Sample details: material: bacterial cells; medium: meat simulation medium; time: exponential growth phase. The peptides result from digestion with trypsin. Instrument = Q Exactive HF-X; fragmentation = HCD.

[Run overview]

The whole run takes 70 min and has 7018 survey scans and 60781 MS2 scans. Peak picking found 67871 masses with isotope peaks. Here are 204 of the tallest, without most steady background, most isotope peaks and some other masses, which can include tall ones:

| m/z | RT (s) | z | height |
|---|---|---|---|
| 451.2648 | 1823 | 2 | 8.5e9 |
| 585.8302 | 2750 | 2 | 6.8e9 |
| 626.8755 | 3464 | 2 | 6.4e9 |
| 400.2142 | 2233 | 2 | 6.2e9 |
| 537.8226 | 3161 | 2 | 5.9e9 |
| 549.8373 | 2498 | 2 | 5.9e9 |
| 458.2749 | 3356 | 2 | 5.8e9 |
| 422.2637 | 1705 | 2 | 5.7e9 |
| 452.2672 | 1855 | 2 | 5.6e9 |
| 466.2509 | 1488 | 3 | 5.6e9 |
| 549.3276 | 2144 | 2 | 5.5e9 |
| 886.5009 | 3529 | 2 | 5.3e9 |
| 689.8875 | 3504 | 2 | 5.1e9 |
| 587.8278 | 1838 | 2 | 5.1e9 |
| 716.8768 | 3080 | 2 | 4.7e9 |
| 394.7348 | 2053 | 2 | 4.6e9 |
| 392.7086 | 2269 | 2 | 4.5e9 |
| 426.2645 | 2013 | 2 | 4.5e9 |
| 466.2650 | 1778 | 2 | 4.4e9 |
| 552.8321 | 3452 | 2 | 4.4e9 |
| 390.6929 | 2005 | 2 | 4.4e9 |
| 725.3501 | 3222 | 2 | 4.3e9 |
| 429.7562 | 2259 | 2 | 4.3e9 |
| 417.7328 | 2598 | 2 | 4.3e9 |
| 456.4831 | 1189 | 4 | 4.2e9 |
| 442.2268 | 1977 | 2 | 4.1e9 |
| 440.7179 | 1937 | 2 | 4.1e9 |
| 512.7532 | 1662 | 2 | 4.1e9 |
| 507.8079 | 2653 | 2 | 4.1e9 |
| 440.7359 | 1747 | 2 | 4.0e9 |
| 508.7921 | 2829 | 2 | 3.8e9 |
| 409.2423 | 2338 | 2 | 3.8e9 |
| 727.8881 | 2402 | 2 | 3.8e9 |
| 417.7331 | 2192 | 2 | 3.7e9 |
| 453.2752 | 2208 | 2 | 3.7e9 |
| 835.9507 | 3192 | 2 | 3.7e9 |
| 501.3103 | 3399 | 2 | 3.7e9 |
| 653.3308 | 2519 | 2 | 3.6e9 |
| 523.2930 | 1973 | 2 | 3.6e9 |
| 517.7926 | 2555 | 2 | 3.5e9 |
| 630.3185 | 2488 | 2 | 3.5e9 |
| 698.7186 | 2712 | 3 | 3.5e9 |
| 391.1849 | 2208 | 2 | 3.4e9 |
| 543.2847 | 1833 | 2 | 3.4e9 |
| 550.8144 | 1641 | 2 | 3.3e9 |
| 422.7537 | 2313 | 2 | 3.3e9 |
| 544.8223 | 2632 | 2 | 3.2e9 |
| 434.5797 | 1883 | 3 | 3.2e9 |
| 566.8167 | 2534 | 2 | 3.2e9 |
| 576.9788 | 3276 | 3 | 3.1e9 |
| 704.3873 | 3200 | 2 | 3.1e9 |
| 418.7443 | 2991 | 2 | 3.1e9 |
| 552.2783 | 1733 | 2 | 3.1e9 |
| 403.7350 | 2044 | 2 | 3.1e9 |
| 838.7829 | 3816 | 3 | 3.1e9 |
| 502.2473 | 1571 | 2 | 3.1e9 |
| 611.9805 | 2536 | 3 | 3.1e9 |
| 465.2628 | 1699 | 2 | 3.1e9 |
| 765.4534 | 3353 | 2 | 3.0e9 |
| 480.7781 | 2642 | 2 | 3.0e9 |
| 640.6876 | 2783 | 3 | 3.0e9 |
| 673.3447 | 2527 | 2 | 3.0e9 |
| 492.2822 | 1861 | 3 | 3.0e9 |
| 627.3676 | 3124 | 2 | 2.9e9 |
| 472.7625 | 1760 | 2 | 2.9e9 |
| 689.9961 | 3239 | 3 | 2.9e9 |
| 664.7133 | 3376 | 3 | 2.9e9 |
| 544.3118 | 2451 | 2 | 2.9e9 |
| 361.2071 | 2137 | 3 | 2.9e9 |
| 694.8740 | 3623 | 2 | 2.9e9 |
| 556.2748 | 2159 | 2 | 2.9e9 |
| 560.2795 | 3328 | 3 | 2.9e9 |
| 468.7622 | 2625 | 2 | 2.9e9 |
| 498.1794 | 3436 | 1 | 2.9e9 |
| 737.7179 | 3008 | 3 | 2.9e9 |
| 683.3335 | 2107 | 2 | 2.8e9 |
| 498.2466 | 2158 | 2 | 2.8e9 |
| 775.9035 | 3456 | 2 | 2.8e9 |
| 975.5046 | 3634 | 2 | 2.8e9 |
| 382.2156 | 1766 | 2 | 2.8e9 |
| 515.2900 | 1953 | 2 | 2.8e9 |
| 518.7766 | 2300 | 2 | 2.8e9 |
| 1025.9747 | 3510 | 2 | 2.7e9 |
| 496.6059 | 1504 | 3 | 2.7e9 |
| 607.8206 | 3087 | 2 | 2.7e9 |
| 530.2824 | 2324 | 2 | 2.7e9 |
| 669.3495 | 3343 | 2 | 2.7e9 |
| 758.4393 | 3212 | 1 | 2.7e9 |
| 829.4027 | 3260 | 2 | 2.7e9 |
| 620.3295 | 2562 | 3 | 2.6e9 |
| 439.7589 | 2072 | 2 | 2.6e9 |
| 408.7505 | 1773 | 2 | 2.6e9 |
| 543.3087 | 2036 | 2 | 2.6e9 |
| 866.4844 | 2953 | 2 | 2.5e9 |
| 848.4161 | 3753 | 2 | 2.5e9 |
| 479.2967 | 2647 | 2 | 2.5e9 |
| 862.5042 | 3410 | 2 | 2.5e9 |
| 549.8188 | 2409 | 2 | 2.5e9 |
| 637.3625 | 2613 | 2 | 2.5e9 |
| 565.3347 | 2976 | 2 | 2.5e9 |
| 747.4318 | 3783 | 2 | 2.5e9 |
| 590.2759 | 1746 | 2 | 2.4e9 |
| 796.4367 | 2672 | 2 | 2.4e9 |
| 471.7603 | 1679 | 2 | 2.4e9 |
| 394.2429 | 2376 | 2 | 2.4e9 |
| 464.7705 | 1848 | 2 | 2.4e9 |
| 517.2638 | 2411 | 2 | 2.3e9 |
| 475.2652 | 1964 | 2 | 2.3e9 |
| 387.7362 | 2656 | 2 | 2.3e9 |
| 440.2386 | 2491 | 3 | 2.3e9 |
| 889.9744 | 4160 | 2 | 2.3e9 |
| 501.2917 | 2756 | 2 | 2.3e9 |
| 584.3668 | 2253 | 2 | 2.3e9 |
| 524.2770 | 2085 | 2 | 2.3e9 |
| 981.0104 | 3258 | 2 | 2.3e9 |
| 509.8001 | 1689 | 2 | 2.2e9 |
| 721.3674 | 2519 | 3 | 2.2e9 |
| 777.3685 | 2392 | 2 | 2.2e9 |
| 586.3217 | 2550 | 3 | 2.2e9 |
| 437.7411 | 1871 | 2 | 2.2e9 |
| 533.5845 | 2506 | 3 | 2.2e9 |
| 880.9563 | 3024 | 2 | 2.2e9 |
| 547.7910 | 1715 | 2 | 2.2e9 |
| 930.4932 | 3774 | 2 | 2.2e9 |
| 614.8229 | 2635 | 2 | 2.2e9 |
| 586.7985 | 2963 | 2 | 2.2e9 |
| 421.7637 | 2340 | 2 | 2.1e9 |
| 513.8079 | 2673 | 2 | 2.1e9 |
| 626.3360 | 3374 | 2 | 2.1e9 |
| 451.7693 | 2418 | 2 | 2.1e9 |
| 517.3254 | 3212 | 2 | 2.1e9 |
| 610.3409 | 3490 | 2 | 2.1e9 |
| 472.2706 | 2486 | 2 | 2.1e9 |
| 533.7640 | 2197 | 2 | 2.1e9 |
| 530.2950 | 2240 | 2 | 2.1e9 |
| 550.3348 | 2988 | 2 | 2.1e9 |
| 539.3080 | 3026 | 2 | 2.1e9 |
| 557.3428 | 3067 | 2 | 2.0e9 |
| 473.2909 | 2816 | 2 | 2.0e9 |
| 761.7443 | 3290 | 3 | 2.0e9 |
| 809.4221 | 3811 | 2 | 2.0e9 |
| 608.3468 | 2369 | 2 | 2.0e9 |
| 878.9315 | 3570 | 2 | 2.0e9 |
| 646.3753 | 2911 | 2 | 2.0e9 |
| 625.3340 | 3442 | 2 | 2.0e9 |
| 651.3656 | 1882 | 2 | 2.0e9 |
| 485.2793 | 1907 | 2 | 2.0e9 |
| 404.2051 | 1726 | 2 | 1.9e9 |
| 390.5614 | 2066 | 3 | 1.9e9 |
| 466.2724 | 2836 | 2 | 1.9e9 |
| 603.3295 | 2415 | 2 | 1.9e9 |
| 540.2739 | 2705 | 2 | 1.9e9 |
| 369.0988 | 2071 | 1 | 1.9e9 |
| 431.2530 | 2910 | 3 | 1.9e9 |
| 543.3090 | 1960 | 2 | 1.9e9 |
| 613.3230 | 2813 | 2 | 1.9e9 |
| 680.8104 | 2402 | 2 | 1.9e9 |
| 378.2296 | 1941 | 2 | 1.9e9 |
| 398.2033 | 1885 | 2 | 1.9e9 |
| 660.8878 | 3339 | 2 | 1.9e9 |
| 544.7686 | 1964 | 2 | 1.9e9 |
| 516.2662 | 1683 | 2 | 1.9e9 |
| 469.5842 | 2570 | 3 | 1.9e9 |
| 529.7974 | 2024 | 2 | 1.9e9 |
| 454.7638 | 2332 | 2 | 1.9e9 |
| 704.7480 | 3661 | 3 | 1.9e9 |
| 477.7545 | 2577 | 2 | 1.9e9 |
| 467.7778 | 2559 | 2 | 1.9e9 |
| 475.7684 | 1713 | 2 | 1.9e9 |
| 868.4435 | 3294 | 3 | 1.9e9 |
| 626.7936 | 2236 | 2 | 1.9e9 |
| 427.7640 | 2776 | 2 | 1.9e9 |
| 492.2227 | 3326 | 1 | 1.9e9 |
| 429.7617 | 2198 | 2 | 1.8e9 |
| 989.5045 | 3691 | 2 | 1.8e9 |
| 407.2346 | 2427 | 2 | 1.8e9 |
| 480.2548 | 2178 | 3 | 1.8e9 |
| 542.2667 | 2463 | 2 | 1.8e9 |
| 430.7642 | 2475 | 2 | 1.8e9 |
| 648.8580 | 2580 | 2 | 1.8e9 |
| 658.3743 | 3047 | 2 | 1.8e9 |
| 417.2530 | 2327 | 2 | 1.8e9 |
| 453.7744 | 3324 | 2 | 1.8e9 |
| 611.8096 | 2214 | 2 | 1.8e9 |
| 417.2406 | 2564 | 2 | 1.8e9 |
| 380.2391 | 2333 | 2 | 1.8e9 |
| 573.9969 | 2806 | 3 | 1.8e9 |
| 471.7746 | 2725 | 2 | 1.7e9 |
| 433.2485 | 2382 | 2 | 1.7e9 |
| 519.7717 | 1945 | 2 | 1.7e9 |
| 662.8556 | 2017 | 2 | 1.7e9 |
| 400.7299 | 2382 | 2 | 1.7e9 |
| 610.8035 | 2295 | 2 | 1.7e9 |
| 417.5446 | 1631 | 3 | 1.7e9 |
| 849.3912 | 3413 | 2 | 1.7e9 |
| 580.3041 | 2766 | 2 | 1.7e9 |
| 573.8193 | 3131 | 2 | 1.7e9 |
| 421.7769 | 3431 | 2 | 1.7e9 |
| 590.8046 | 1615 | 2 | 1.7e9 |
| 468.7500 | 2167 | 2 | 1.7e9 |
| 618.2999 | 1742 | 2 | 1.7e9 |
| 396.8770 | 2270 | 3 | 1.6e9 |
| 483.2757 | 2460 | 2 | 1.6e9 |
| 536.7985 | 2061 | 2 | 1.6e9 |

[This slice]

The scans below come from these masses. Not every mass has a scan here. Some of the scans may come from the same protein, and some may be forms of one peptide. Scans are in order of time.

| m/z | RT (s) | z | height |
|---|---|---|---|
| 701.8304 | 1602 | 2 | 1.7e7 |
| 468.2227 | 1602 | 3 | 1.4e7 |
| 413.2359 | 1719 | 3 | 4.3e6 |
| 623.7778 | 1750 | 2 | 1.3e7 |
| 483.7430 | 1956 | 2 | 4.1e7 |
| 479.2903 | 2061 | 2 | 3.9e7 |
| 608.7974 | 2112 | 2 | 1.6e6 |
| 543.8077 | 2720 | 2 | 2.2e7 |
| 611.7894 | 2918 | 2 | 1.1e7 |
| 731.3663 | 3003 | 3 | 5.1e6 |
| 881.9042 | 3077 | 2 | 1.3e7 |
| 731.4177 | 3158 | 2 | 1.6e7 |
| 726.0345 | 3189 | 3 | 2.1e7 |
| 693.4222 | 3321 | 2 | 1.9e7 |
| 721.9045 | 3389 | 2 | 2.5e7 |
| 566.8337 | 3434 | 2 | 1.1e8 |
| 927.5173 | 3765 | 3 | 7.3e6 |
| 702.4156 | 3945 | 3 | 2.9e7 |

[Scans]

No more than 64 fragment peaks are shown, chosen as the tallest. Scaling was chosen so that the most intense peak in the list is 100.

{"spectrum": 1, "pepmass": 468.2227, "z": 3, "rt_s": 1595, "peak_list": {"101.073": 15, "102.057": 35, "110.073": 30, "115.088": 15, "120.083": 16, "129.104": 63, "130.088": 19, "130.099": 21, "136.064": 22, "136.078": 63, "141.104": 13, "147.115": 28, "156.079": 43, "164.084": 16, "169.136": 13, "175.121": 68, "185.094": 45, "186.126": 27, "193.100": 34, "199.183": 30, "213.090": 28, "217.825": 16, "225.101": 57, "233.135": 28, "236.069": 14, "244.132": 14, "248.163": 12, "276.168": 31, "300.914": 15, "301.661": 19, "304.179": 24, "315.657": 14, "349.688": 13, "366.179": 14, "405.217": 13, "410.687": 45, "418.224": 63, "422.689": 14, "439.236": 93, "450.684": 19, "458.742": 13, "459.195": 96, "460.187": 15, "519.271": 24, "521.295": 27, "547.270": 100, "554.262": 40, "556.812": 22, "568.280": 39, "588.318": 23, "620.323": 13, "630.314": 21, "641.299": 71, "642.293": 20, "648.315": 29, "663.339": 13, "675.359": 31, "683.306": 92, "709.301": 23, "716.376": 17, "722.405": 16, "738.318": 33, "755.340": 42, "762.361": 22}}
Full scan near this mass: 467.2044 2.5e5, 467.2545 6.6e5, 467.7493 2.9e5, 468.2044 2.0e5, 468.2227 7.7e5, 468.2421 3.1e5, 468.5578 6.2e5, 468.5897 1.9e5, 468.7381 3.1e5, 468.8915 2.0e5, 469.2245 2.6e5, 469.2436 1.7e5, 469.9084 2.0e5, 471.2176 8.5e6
Possible sequences:
1. RFNETNSDYTR (prob. 0.99)
From: UvrABC system protein A (uvrA, A0AB35FXW6)
Peak assignments:
* 102.057 = immonium E
* 120.083 = immonium F
* 136.078 = immonium Y
* 175.121 = y1
* 276.168 = y2
* 304.179 = b2
* 315.657 = b5-H2O 2+
* 418.224 = b3
* 439.236 = y3
* 519.271 = a4
* 547.270 = b4
* 554.262 = y4
* 620.323 = a5
* 630.314 = b5-H2O
* 641.299 = y5
* 648.315 = b5
* 738.318 = y6-NH3
* 755.340 = y6
* 762.361 = b6

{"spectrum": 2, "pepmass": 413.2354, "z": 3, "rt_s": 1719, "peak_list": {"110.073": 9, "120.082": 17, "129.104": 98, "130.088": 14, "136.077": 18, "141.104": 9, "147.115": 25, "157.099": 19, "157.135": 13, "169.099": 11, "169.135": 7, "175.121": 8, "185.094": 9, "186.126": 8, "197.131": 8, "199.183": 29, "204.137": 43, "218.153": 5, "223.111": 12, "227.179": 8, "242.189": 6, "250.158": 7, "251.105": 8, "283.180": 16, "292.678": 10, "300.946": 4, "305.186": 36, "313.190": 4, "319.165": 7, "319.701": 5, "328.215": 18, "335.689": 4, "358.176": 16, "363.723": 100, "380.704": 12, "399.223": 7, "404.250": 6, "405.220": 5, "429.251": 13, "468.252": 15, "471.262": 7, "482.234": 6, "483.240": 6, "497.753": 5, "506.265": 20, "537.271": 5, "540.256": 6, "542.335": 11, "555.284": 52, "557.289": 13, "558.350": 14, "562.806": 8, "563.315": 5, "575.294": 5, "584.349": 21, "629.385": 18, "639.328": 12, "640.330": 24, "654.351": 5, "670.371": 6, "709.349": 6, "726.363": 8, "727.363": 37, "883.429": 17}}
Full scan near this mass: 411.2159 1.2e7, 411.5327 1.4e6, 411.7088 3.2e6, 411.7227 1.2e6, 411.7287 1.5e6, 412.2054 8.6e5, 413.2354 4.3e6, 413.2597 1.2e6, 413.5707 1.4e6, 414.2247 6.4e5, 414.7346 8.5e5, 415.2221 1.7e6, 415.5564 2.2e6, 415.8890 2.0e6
Possible sequences:
1. IIKNDVSYTGK (prob. 0.99)
From: UvrABC system protein A (uvrA, A0AB35FXW6)
Peak assignments:
* 129.104 = y1-H2O
* 130.088 = y1-NH3
* 136.077 = immonium Y
* 147.115 = y1
* 169.135 = b3-H2O 2+
* 186.126 = y2-H2O
* 199.183 = a2
* 204.137 = y2
* 227.179 = b2
* 292.678 = b5 2+
* 305.186 = y3
* 319.165 = y6-NH3 2+
* 358.176 = internal KND
* 468.252 = y4
* 471.262 = internal IKND
* 497.753 = y9-NH3 2+
* 506.265 = y9 2+
* 537.271 = y5-H2O
* 555.284 = y5
* 562.806 = y10 2+
* 584.349 = b5
* 654.351 = y6
* 883.429 = y8

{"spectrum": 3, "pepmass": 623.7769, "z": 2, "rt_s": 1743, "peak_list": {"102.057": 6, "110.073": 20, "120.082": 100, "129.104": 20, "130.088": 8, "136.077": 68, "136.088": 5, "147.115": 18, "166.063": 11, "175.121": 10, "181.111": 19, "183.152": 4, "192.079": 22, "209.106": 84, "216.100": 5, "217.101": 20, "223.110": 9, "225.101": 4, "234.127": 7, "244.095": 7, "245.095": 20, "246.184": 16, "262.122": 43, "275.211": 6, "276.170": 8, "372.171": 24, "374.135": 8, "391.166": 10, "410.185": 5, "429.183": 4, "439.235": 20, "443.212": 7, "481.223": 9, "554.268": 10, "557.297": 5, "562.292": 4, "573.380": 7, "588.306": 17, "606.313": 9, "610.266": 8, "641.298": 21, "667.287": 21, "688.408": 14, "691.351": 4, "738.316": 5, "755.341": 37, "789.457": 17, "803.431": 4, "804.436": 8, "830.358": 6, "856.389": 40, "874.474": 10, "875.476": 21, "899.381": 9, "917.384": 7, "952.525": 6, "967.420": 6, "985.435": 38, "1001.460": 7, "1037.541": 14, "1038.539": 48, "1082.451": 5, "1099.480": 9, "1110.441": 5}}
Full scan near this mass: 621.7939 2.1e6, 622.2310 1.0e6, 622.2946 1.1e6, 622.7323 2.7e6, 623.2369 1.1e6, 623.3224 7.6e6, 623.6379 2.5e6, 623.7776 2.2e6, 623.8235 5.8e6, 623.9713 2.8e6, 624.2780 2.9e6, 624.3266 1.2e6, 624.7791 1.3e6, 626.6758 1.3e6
Compared with scan 1, the neutral mass is about 156.11 Da lighter. Recurring here: scan 1's y1, y2, y3, y4, y5 and y6. Moved by the same mass: scan 1's b3 to 262.122 (b2 here), b4 to 391.166 (b3 here).
Possible sequences:
1. FNETNSDYTR (prob. 0.99)
From: UvrABC system protein A (uvrA, A0AB35FXW6)
Peak assignments:
* 102.057 = immonium E
* 120.082 = immonium F
* 136.077 = immonium Y
* 175.121 = y1
* 216.100 = internal TN
* 234.127 = a2
* 244.095 = internal NE
* 245.095 = b2-NH3
* 262.122 = b2
* 276.170 = y2
* 374.135 = b3-NH3
* 391.166 = b3
* 439.235 = y3
* 554.268 = y4
* 641.298 = y5
* 738.316 = y6-NH3
* 755.341 = y6
* 856.389 = y7
* 967.420 = y8-H2O
* 985.435 = y8
* 1082.451 = y9-NH3
* 1099.480 = y9
Probable co-eluting peptide: AHYALQNSDVK, charge 2, m/z 623.33; its peaks: y1 147.115, b2 209.106, y2 246.184, b3 372.171, b4 443.212, y5 562.292, y7 803.431, y8 874.474, y9 1037.541

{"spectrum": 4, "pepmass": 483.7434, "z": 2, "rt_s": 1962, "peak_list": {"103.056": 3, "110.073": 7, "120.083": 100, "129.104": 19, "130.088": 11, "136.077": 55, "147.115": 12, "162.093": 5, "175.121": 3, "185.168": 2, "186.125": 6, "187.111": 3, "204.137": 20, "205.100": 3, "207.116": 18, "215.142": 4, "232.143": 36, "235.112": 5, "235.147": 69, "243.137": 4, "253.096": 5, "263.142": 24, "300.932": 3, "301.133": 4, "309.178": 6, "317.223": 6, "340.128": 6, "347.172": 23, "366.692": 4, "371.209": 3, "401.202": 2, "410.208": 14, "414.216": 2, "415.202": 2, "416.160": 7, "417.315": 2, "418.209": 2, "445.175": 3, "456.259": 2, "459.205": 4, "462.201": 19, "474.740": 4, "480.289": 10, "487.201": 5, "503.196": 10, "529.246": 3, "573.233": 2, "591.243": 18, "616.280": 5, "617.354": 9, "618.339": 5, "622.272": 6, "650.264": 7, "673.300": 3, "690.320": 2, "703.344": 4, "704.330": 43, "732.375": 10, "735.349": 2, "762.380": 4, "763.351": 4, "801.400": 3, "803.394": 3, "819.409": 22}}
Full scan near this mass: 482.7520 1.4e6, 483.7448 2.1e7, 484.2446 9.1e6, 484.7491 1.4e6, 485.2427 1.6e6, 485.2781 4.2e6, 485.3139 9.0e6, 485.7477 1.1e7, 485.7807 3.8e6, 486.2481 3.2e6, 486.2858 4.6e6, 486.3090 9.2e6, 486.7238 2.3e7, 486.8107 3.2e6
Possible sequences:
1. FSDHYLGK (prob. 0.98)
From: UvrABC system protein A (uvrA, A0AB35FXW6)
Peak assignments:
* 110.073 = immonium H
* 120.083 = immonium F
* 129.104 = y1-H2O
* 130.088 = y1-NH3
* 136.077 = immonium Y
* 147.115 = y1
* 186.125 = y2-H2O
* 187.111 = y2-NH3
* 204.137 = y2
* 207.116 = a2
* 235.112 = b2
* 253.096 = internal DH
* 301.133 = internal HY
* 309.178 = y5 2+
* 317.223 = y3
* 340.128 = internal SDH
* 366.692 = y6 2+
* 401.202 = y7-H2O 2+
* 410.208 = y7 2+
* 414.216 = internal HYL
* 416.160 = internal DHY
* 459.205 = a4
* 474.740 = precursor-H2O 2+
* 480.289 = y4
* 487.201 = b4
* 503.196 = internal SDHY
* 529.246 = internal DHYL
* 617.354 = y5
* 622.272 = a5
* 650.264 = b5
* 732.375 = y6
* 763.351 = b6
* 801.400 = y7-H2O
* 819.409 = y7

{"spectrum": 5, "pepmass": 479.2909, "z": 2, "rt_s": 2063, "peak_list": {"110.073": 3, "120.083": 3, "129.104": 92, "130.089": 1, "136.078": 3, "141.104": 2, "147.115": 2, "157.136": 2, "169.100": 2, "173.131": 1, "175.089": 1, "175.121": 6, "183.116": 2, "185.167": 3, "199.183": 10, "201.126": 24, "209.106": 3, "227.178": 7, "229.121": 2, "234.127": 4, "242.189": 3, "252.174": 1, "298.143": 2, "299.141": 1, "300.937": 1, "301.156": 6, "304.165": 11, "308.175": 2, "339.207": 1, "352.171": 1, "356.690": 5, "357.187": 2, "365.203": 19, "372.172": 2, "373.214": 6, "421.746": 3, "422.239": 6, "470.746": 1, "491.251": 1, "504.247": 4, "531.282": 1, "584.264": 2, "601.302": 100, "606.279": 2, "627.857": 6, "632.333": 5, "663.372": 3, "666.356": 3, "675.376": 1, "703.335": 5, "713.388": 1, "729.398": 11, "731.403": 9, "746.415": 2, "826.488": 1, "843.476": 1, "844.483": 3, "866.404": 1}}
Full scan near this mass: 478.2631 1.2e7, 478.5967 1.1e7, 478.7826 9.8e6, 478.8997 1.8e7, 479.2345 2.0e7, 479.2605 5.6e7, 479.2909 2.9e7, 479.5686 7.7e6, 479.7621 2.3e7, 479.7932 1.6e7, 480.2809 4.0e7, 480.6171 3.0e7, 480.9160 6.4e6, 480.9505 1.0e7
Possible sequences:
1. ILVTGTPEK (prob. 0.90)
From: UvrABC system protein A (uvrA, A0AB35FXW6)
Peak assignments:
* 129.104 = y1-H2O
* 130.089 = y1-NH3
* 147.115 = y1
* 199.183 = a2
* 227.178 = b2
* 229.121 = y4-NH3 2+
* 373.214 = y3
* 531.282 = y5
* 632.333 = y6
* 713.388 = y7-H2O
* 731.403 = y7
* 844.483 = y8

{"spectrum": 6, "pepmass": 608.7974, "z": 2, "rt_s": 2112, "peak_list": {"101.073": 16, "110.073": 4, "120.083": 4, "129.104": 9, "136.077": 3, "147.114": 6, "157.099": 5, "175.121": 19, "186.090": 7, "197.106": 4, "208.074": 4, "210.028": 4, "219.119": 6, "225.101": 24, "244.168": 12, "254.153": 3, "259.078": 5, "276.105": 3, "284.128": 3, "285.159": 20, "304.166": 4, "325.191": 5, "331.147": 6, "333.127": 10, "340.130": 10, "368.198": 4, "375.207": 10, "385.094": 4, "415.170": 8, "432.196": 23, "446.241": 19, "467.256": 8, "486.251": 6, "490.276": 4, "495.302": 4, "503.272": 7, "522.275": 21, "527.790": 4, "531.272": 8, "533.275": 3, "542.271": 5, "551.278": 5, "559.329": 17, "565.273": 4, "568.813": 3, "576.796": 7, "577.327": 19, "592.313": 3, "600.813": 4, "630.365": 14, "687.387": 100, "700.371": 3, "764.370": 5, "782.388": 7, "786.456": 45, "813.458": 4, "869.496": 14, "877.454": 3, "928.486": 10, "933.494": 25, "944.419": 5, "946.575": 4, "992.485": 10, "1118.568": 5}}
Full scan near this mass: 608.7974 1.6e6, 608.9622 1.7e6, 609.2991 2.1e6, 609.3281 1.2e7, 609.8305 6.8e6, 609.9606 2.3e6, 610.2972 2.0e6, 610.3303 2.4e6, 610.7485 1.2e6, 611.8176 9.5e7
Possible sequences:
1. SHDIDVM[Oxidation]IDR (prob. 0.90)
From: UvrABC system protein A (uvrA, A0AB35FXW6)
Peak assignments:
* 110.073 = immonium H
* 175.121 = y1
* 197.106 = a2
* 225.101 = b2
* 340.130 = b3
* 533.275 = y9-CH4SO 2+
* 565.273 = y9 2+
* 576.796 = precursor-CH4SO 2+
* 700.371 = y6-CH4SO
* 764.370 = y6
* 813.458 = y7-CH4SO
* 877.454 = y7
* 928.486 = y8-CH4SO
* 992.485 = y8

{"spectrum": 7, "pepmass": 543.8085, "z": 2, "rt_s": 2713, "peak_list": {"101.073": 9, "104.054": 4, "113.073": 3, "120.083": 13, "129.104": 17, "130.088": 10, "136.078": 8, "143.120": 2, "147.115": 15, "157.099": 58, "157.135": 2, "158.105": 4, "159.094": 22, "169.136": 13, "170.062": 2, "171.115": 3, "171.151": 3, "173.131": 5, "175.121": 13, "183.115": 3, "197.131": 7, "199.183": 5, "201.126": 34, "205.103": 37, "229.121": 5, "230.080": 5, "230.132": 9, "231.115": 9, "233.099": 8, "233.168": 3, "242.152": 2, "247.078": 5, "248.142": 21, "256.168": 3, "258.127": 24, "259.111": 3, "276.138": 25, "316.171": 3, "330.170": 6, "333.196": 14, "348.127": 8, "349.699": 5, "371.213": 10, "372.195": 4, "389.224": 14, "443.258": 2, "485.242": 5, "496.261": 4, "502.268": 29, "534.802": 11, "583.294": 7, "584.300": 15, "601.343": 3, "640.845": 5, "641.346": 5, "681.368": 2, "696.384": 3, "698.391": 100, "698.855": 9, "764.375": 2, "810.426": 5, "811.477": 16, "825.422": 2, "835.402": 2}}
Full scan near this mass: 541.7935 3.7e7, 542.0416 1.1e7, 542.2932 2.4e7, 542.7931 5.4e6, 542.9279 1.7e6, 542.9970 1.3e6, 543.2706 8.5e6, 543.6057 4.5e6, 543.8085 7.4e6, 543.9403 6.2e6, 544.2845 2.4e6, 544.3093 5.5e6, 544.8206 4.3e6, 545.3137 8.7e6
Possible sequences:
1. QFIPVPTER (prob. 0.95)
From: UvrABC system protein A (uvrA, A0AB35FXW6)
Peak assignments:
* 101.073 = a1
* 120.083 = immonium F
* 169.136 = internal PV-CO
* 175.121 = y1
* 197.131 = internal PV
* 248.142 = a2
* 258.127 = b2-H2O
* 259.111 = b2-NH3
* 276.138 = b2
* 349.699 = y6 2+
* 371.213 = b3-H2O
* 372.195 = b3-NH3
* 389.224 = b3
* 485.242 = y4-NH3
* 502.268 = y4
* 534.802 = precursor-H2O 2+
* 601.343 = y5
* 681.368 = y6-NH3
* 698.391 = y6
* 811.477 = y7
Probable co-eluting peptide: TMDIGGDKNLSYWK, charge 3, m/z 543.27; its peaks: y1 147.115, b2 233.099, y2 333.196, b3 348.127, y3 496.261, y4 583.294, y5 696.384, y6 810.426

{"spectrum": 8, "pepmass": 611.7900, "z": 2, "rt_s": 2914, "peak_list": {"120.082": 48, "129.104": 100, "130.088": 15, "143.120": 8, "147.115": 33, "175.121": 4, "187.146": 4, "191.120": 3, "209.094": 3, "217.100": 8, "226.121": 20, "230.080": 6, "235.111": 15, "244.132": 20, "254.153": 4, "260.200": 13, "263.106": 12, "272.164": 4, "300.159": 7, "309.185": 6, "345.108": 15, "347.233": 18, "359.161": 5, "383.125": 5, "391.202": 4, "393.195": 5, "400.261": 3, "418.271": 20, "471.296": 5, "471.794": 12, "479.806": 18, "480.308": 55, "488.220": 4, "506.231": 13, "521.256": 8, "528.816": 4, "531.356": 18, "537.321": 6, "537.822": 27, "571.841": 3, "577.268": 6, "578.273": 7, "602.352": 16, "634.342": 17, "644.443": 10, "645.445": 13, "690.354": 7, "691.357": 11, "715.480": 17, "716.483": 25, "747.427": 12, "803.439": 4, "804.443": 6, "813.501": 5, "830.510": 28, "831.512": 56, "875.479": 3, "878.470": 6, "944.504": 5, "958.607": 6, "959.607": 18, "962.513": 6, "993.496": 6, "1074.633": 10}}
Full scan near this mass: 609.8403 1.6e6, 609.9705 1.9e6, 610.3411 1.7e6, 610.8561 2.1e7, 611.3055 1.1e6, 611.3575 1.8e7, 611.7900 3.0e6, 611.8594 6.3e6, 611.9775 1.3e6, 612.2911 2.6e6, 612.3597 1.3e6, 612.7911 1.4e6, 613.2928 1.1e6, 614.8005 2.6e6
Possible sequences:
1. DNDMLLQSMR (prob. 0.90)
From: UvrABC system protein A (uvrA, A0AB35FXW6)
Peak assignments:
* 175.121 = y1
* 230.080 = b2
* 345.108 = b3
* 393.195 = y3
* 521.256 = y4
* 634.342 = y5
* 747.427 = y6
* 878.470 = y7
* 993.496 = y8

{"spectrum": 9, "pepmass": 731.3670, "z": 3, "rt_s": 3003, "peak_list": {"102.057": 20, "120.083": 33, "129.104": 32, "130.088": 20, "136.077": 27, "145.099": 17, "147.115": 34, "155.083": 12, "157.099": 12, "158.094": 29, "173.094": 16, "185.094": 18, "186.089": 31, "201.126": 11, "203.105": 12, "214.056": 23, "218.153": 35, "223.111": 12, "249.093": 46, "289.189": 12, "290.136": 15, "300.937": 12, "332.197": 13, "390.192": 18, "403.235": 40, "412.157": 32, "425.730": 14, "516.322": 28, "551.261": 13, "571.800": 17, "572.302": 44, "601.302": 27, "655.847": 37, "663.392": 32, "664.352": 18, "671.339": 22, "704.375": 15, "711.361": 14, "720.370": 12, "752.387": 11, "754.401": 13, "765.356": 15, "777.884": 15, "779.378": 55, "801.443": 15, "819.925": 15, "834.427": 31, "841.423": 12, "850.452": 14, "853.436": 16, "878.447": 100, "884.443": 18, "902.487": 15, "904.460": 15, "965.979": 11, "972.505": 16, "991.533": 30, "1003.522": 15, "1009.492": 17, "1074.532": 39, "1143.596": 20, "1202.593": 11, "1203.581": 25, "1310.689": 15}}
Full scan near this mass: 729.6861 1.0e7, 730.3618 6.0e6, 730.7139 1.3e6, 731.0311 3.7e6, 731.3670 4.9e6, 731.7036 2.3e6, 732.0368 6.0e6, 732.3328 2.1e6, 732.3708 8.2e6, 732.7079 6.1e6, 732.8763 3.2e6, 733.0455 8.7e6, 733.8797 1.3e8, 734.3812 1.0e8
Possible sequences:
1. TM[Oxidation]YILDEPTTGLHVDDISR (prob. 0.90)
From: UvrABC system protein A (uvrA, A0AB35FXW6)
Peak assignments:
* 102.057 = immonium E
* 136.077 = immonium Y
* 158.094 = y1-NH3
* 185.094 = b2-CH4SO
* 249.093 = b2
* 412.157 = b3
* 655.847 = y12 2+
* 711.361 = y13-H2O 2+
* 720.370 = y13 2+
* 777.884 = y14 2+
* 834.427 = y15 2+
* 841.423 = y7
* 965.979 = b17 2+
* 972.505 = y17 2+
* 1009.492 = b18 2+
* 1310.689 = y12

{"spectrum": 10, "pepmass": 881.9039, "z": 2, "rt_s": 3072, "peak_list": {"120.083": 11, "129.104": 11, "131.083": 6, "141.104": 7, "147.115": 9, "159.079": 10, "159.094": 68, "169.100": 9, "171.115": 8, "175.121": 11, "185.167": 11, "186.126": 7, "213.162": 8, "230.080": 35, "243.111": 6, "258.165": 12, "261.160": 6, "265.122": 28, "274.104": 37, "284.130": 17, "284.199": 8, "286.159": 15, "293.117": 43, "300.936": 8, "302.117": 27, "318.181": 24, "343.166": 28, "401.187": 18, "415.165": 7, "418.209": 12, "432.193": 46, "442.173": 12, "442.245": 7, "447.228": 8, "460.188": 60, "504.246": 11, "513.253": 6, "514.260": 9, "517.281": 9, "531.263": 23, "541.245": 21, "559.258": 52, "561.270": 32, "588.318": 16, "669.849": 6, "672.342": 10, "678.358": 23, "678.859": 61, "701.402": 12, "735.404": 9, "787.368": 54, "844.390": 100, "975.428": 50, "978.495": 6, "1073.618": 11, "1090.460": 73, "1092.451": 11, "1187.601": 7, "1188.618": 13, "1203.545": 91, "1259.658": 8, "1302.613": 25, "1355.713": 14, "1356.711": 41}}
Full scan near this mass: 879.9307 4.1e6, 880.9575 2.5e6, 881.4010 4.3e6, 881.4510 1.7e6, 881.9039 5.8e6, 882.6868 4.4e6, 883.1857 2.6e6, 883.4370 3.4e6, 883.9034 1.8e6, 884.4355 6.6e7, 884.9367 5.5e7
Possible sequences:
1. SADWVIDMGPEGGEGGGK isolated at M+1 (prob. 0.99)
From: UvrABC system protein A (uvrA, A0AB35FXW6)
Peak assignments:
* 129.104 = y1-H2O
* 131.083 = a2
* 147.115 = y1
* 159.079 = b2
* 159.094 = immonium W
* 185.167 = internal VI-CO
* 186.126 = y2-H2O
* 213.162 = internal VI
* 258.165 = internal WV-CO
* 261.160 = y3
* 274.104 = b3
* 286.159 = internal WV
* 302.117 = internal DW
* 318.181 = y4
* 401.187 = internal DWV
* 432.193 = a4
* 442.173 = b4-H2O
* 447.228 = y5
* 460.188 = b4
* 504.246 = y6
* 531.263 = a5
* 541.245 = b5-H2O
* 559.258 = b5
* 561.270 = y7
* 672.342 = b6
* 787.368 = b7
* 844.390 = y10
* 975.428 = b9
* 1090.460 = y12
* 1203.545 = y13
* 1302.613 = y14

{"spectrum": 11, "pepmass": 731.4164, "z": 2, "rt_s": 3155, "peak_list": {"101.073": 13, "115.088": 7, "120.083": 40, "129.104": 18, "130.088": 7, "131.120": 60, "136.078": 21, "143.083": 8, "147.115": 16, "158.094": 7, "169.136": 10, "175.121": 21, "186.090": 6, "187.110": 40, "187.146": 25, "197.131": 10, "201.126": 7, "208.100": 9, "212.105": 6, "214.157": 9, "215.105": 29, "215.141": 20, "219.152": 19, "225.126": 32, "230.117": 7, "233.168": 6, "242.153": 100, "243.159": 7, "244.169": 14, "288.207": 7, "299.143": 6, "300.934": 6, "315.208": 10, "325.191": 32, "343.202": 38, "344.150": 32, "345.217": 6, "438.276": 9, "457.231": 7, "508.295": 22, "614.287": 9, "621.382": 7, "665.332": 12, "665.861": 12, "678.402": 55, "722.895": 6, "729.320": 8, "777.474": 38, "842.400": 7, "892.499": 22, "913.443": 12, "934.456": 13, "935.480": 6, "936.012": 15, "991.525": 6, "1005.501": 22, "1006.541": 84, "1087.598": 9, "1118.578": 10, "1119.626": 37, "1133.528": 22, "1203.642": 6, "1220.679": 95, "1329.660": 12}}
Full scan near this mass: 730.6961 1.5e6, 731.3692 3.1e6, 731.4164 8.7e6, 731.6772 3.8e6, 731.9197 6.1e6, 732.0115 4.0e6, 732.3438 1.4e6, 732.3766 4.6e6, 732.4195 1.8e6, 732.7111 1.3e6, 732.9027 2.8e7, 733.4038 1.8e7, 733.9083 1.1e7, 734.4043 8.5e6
Possible sequences:
1. LQTINDVGLGYIR (prob. 0.99)
From: UvrABC system protein A (uvrA, A0AB35FXW6)
Peak assignments:
* 101.073 = immonium Q
* 136.078 = immonium Y
* 158.094 = y1-NH3
* 175.121 = y1
* 187.110 = internal DV-CO
* 187.146 = internal TI-CO
* 197.131 = internal TI-H2O
* 212.105 = internal QT-H2O
* 214.157 = a2
* 215.105 = internal DV
* 215.141 = internal TI
* 225.126 = b2-NH3
* 230.117 = internal QT
* 242.153 = b2
* 288.207 = y2
* 315.208 = a3
* 325.191 = b3-H2O
* 343.202 = b3
* 438.276 = b4-H2O
* 508.295 = y4
* 621.382 = y5
* 678.402 = y6
* 777.474 = y7
* 892.499 = y8
* 1006.541 = y9
* 1119.626 = y10
* 1203.642 = y11-NH3
* 1220.679 = y11

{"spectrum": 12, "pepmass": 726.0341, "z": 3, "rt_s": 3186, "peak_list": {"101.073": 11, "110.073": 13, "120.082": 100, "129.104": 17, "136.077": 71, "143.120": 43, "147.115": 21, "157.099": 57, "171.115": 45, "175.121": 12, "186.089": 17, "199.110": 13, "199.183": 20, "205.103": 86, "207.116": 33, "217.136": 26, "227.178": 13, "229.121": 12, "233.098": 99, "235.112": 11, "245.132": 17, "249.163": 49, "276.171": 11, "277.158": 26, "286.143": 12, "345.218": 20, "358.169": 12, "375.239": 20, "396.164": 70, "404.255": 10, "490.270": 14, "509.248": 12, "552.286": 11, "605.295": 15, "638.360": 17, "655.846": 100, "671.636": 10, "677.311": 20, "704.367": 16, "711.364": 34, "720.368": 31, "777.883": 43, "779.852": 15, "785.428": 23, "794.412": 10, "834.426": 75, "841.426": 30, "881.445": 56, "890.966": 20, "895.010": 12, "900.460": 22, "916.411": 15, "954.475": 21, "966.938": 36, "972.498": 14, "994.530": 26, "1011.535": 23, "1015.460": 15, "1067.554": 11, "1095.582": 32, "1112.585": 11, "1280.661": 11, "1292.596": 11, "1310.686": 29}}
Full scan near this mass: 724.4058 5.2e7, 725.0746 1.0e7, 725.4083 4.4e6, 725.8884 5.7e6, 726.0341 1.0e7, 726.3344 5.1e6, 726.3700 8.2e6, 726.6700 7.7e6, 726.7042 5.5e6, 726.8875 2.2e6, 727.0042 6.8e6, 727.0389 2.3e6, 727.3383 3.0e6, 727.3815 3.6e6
Relative to scan 9, the neutral mass is about 16.00 Da lighter. Recurring here: scan 9's y7, y12, y12 2+, y13 2+, y14 2+, y15 2+ and y17 2+. Shifted by that mass: that scan's b2 to 233.098, b3 to 396.164.
Possible sequences:
1. TMYILDEPTTGLHVDDISR (prob. 0.99)
From: UvrABC system protein A (uvrA, A0AB35FXW6)
Peak assignments:
* 110.073 = immonium H
* 136.077 = immonium Y
* 175.121 = y1
* 199.110 = internal PT
* 199.183 = internal IL-CO
* 205.103 = a2
* 227.178 = internal IL
* 229.121 = internal LD
* 233.098 = b2
* 249.163 = internal YI-CO
* 277.158 = internal YI
* 375.239 = y3
* 396.164 = b3
* 490.270 = y4
* 509.248 = b4
* 605.295 = y5
* 655.846 = y12 2+
* 704.367 = y6
* 711.364 = y13-H2O 2+
* 720.368 = y13 2+
* 777.883 = y14 2+
* 834.426 = y15 2+
* 841.426 = y7
* 890.966 = y16 2+
* 972.498 = y17 2+
* 1011.535 = y9
* 1112.585 = y10
* 1310.686 = y12
Probable co-eluting peptide: VAGQTISEIFETR, charge 2, m/z 725.89; its peaks: b2 171.115, y2 276.171, y4 552.286, y6 794.412, y7 881.445, y8 994.530, y9 1095.582, y11 1280.661

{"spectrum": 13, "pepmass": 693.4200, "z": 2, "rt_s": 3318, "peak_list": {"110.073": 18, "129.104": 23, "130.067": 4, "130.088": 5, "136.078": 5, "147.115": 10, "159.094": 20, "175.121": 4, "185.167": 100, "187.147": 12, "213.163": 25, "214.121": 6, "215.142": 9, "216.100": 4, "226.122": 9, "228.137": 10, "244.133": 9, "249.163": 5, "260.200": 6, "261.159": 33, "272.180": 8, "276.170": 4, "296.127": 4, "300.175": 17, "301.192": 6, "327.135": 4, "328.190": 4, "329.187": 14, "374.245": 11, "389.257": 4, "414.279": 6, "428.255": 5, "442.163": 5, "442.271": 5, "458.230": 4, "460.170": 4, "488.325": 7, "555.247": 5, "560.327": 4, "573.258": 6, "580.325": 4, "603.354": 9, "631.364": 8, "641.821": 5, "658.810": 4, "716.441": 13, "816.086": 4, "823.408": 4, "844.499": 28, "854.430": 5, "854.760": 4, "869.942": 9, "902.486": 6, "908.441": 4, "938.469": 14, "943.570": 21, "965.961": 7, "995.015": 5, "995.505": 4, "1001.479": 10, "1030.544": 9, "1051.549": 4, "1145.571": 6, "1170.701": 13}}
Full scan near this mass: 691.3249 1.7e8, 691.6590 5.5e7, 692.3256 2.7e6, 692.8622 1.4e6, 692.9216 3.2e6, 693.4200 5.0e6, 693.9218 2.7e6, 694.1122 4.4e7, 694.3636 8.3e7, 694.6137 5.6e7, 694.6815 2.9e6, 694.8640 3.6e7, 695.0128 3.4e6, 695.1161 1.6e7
Possible sequences:
1. LTGGLVQLDVITR isolated at M+1 (prob. 0.99)
From: UvrABC system protein A (uvrA, A0AB35FXW6)
Peak assignments:
* 175.121 = y1
* 187.147 = a2
* 215.142 = b2
* 216.100 = internal TGG
* 228.137 = internal GGL
* 276.170 = y2
* 301.192 = a4
* 328.190 = internal LDV
* 329.187 = b4
* 389.257 = y3
* 414.279 = a5
* 442.271 = b5
* 488.325 = y4
* 603.354 = y5
* 716.441 = y6
* 844.499 = y7
* 943.570 = y8
* 1170.701 = y11

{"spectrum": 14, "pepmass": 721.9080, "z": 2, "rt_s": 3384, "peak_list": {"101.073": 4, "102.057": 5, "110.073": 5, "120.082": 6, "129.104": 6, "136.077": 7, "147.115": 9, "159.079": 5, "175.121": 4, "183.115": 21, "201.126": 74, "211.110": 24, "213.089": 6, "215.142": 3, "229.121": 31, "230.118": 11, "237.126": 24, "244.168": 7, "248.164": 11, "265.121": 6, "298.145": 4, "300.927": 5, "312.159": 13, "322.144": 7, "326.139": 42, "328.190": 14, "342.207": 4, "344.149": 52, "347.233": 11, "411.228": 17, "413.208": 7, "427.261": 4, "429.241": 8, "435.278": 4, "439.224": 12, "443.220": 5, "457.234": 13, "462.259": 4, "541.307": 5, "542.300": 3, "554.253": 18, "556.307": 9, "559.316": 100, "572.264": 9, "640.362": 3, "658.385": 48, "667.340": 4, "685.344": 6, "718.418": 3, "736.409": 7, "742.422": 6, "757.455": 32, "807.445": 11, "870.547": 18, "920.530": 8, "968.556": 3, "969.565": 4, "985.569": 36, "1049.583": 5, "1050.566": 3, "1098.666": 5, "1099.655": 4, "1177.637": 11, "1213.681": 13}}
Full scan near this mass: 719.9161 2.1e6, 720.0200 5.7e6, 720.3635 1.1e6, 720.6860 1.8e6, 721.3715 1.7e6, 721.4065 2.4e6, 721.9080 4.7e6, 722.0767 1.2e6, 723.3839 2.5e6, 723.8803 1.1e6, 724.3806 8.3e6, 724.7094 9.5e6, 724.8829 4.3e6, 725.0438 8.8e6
Possible sequences:
1. EVDIDLVVPDVTK isolated at M+1 (prob. 0.99)
From: UvrABC system protein A (uvrA, A0AB35FXW6)
Peak assignments:
* 102.057 = a1
* 129.104 = y1-H2O
* 147.115 = y1
* 201.126 = a2
* 211.110 = b2-H2O
* 213.089 = internal PD
* 229.121 = b2
* 248.164 = y2
* 312.159 = internal VPD
* 326.139 = b3-H2O
* 328.190 = internal VDI
* 342.207 = internal IDL
* 344.149 = b3
* 347.233 = y3
* 411.228 = internal VVPD
* 413.208 = internal PDVT
* 427.261 = y8-NH3 2+
* 429.241 = a4
* 439.224 = b4-H2O
* 443.220 = internal VDID
* 457.234 = b4
* 462.259 = y4
* 541.307 = y5-H2O
* 554.253 = b5-H2O
* 559.316 = y5
* 572.264 = b5
* 658.385 = y6
* 667.340 = b6-H2O
* 685.344 = b6
* 757.455 = y7
* 870.547 = y8
* 985.569 = y9
* 1213.681 = y11

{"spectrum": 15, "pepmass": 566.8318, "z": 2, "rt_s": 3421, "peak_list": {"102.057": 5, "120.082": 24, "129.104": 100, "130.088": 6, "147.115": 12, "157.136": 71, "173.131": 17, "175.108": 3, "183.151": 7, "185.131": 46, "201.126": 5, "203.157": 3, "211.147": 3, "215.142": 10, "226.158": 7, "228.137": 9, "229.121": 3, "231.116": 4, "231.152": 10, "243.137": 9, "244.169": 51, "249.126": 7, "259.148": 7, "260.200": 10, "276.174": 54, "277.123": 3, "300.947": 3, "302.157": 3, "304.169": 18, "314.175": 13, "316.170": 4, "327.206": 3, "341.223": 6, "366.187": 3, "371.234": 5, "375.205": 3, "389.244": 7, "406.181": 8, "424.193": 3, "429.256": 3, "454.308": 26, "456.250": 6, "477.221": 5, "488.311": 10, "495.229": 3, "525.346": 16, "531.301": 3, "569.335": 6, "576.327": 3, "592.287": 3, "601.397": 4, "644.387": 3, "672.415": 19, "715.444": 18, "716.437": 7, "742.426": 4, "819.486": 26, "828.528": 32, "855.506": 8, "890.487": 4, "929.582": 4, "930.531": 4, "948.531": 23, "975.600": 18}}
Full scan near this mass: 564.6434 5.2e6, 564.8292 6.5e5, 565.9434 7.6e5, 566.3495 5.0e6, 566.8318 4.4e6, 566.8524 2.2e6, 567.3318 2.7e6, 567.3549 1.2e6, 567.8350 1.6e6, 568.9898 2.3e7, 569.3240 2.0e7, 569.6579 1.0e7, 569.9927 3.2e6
Possible sequences:
1. ALEFFAPIPK (prob. 0.99)
From: UvrABC system protein A (uvrA, A0AB35FXW6)
Peak assignments:
* 102.057 = immonium E
* 120.082 = immonium F
* 129.104 = y1-H2O
* 130.088 = y1-NH3
* 147.115 = y1
* 157.136 = a2
* 183.151 = internal PI-CO
* 185.131 = b2
* 211.147 = internal PI
* 215.142 = internal LE-CO
* 226.158 = y2-H2O
* 243.137 = internal LE
* 244.169 = y2
* 249.126 = internal EF-CO
* 277.123 = internal EF
* 314.175 = b3
* 316.170 = internal FAP
* 366.187 = internal FFA
* 406.181 = internal EFF-H2O
* 424.193 = internal EFF
* 429.256 = internal FAPI
* 454.308 = y4
* 495.229 = internal EFFA
* 525.346 = y5
* 672.415 = y6
* 819.486 = y7
* 948.531 = y8

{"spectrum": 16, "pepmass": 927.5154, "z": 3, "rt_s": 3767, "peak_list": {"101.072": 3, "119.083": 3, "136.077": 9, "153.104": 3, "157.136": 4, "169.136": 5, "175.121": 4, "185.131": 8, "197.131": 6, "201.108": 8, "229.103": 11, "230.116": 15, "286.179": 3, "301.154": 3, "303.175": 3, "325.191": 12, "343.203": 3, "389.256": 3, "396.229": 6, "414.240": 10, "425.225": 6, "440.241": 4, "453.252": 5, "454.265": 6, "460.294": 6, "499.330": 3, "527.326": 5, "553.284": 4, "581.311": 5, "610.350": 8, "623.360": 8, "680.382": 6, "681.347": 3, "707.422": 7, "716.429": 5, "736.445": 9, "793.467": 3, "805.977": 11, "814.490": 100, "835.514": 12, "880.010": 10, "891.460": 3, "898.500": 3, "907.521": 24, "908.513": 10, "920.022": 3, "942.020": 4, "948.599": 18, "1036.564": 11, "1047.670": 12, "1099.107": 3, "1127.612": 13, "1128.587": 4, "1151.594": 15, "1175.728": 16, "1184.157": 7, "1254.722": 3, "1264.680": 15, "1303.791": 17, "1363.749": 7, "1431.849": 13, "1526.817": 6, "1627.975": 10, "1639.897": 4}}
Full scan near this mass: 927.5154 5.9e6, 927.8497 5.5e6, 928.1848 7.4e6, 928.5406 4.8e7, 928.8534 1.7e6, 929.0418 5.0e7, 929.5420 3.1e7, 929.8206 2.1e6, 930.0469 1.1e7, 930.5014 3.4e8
Possible sequences:
1. LATQIGSNLSGVLYVLDEPSIGLHQR (prob. 0.99)
From: UvrABC system protein A (uvrA, A0AB35FXW6)
Peak assignments:
* 101.072 = immonium Q
* 136.077 = immonium Y
* 157.136 = a2
* 175.121 = y1
* 185.131 = b2
* 286.179 = b3
* 301.154 = internal ATQ
* 325.191 = internal TQI-H2O
* 343.203 = internal TQI
* 396.229 = b4-H2O
* 414.240 = b4
* 440.241 = y3
* 454.265 = y8 2+
* 499.330 = a5
* 527.326 = b5
* 610.350 = y5
* 907.521 = y8
* 942.020 = y17 2+
* 1036.564 = y9
* 1099.107 = y20 2+
* 1127.612 = y21 2+
* 1151.594 = y10
* 1184.157 = y22 2+
* 1254.722 = b13
* 1264.680 = y11
* 1363.749 = y12
* 1526.817 = y13
* 1639.897 = y14

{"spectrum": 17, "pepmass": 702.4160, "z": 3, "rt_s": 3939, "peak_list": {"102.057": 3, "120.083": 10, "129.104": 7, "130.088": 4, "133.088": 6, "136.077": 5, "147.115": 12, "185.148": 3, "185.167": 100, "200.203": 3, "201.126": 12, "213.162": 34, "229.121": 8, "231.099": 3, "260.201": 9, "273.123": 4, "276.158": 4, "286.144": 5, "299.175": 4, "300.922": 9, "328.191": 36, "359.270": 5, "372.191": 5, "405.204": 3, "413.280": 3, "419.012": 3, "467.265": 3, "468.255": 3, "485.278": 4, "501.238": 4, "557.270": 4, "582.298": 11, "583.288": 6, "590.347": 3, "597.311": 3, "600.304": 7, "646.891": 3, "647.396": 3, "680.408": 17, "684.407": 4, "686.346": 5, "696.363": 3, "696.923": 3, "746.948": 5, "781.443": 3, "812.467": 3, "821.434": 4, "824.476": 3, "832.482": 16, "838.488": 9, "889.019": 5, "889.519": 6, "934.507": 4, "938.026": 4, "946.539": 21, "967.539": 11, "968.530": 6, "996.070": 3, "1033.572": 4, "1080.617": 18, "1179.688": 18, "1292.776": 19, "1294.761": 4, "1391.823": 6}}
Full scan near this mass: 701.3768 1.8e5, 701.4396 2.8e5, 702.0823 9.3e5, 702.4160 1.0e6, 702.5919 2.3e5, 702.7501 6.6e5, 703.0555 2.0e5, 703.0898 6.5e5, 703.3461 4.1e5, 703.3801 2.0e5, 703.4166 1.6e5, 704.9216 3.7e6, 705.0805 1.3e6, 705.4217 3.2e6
Possible sequences:
1. LVDLGNTVIVIEHNLDVIK isolated at M+1 (prob. 0.99)
From: UvrABC system protein A (uvrA, A0AB35FXW6)
Peak assignments:
* 102.057 = immonium E
* 129.104 = y1-H2O
* 130.088 = y1-NH3
* 147.115 = y1
* 185.167 = a2
* 201.126 = internal TV
* 213.162 = b2
* 229.121 = internal DL
* 260.201 = y2
* 273.123 = internal GNT
* 286.144 = internal DLG
* 328.191 = b3
* 359.270 = y3
* 372.191 = internal GNTV
* 413.280 = internal TVIV
* 590.347 = y10 2+
* 646.891 = y11 2+
* 647.396 = y11 2+ M+1
* 684.407 = y6-NH3
* 696.363 = b7-NH3
* 746.948 = y13 2+
* 812.467 = b8
* 832.482 = y15 2+
* 838.488 = y7
* 889.019 = y16 2+
* 889.519 = y16 2+ M+1
* 938.026 = y17-NH3 2+
* 946.539 = y17 2+
* 967.539 = y8
* 996.070 = y18 2+
* 1080.617 = y9
* 1179.688 = y10
* 1292.776 = y11

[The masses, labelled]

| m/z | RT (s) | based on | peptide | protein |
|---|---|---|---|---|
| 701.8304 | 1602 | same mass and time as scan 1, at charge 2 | RFNETNSDYTR | uvrA |
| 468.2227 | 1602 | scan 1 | RFNETNSDYTR | uvrA |
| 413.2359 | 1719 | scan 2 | IIKNDVSYTGK | uvrA |
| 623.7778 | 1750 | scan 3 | FNETNSDYTR | uvrA |
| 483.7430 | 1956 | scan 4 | FSDHYLGK | uvrA |
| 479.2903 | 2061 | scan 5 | ILVTGTPEK | uvrA |
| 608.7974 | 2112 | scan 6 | SHDIDVM[Oxidation]IDR | uvrA |
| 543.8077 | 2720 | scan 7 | QFIPVPTER | uvrA |
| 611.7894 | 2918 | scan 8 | DNDMLLQSMR | uvrA |
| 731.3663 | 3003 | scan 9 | TM[Oxidation]YILDEPTTGLHVDDISR | uvrA |
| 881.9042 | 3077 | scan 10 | SADWVIDMGPEGGEGGGK isolated at M+1 | uvrA |
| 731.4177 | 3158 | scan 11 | LQTINDVGLGYIR | uvrA |
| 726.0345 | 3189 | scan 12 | TMYILDEPTTGLHVDDISR | uvrA |
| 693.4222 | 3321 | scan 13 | LTGGLVQLDVITR isolated at M+1 | uvrA |
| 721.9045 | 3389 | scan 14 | EVDIDLVVPDVTK isolated at M+1 | uvrA |
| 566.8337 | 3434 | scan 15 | ALEFFAPIPK | uvrA |
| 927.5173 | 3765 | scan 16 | LATQIGSNLSGVLYVLDEPSIGLHQR | uvrA |
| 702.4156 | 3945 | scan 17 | LVDLGNTVIVIEHNLDVIK isolated at M+1 | uvrA |

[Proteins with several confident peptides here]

- Scans 1, 2, 3, 4, 5, 6, 7, 8, 9, 10, 11, 12, 13, 14, 15, 16 and 17: 16 peptides of UvrABC system protein A (uvrA, A0AB35FXW6). These scans cover residues 200-209, 230-242, 253-260, 294-306, 391-401, 504-539, 603-611, 801-810, 815-827, 857-875 and 883-939 of its 956 residues.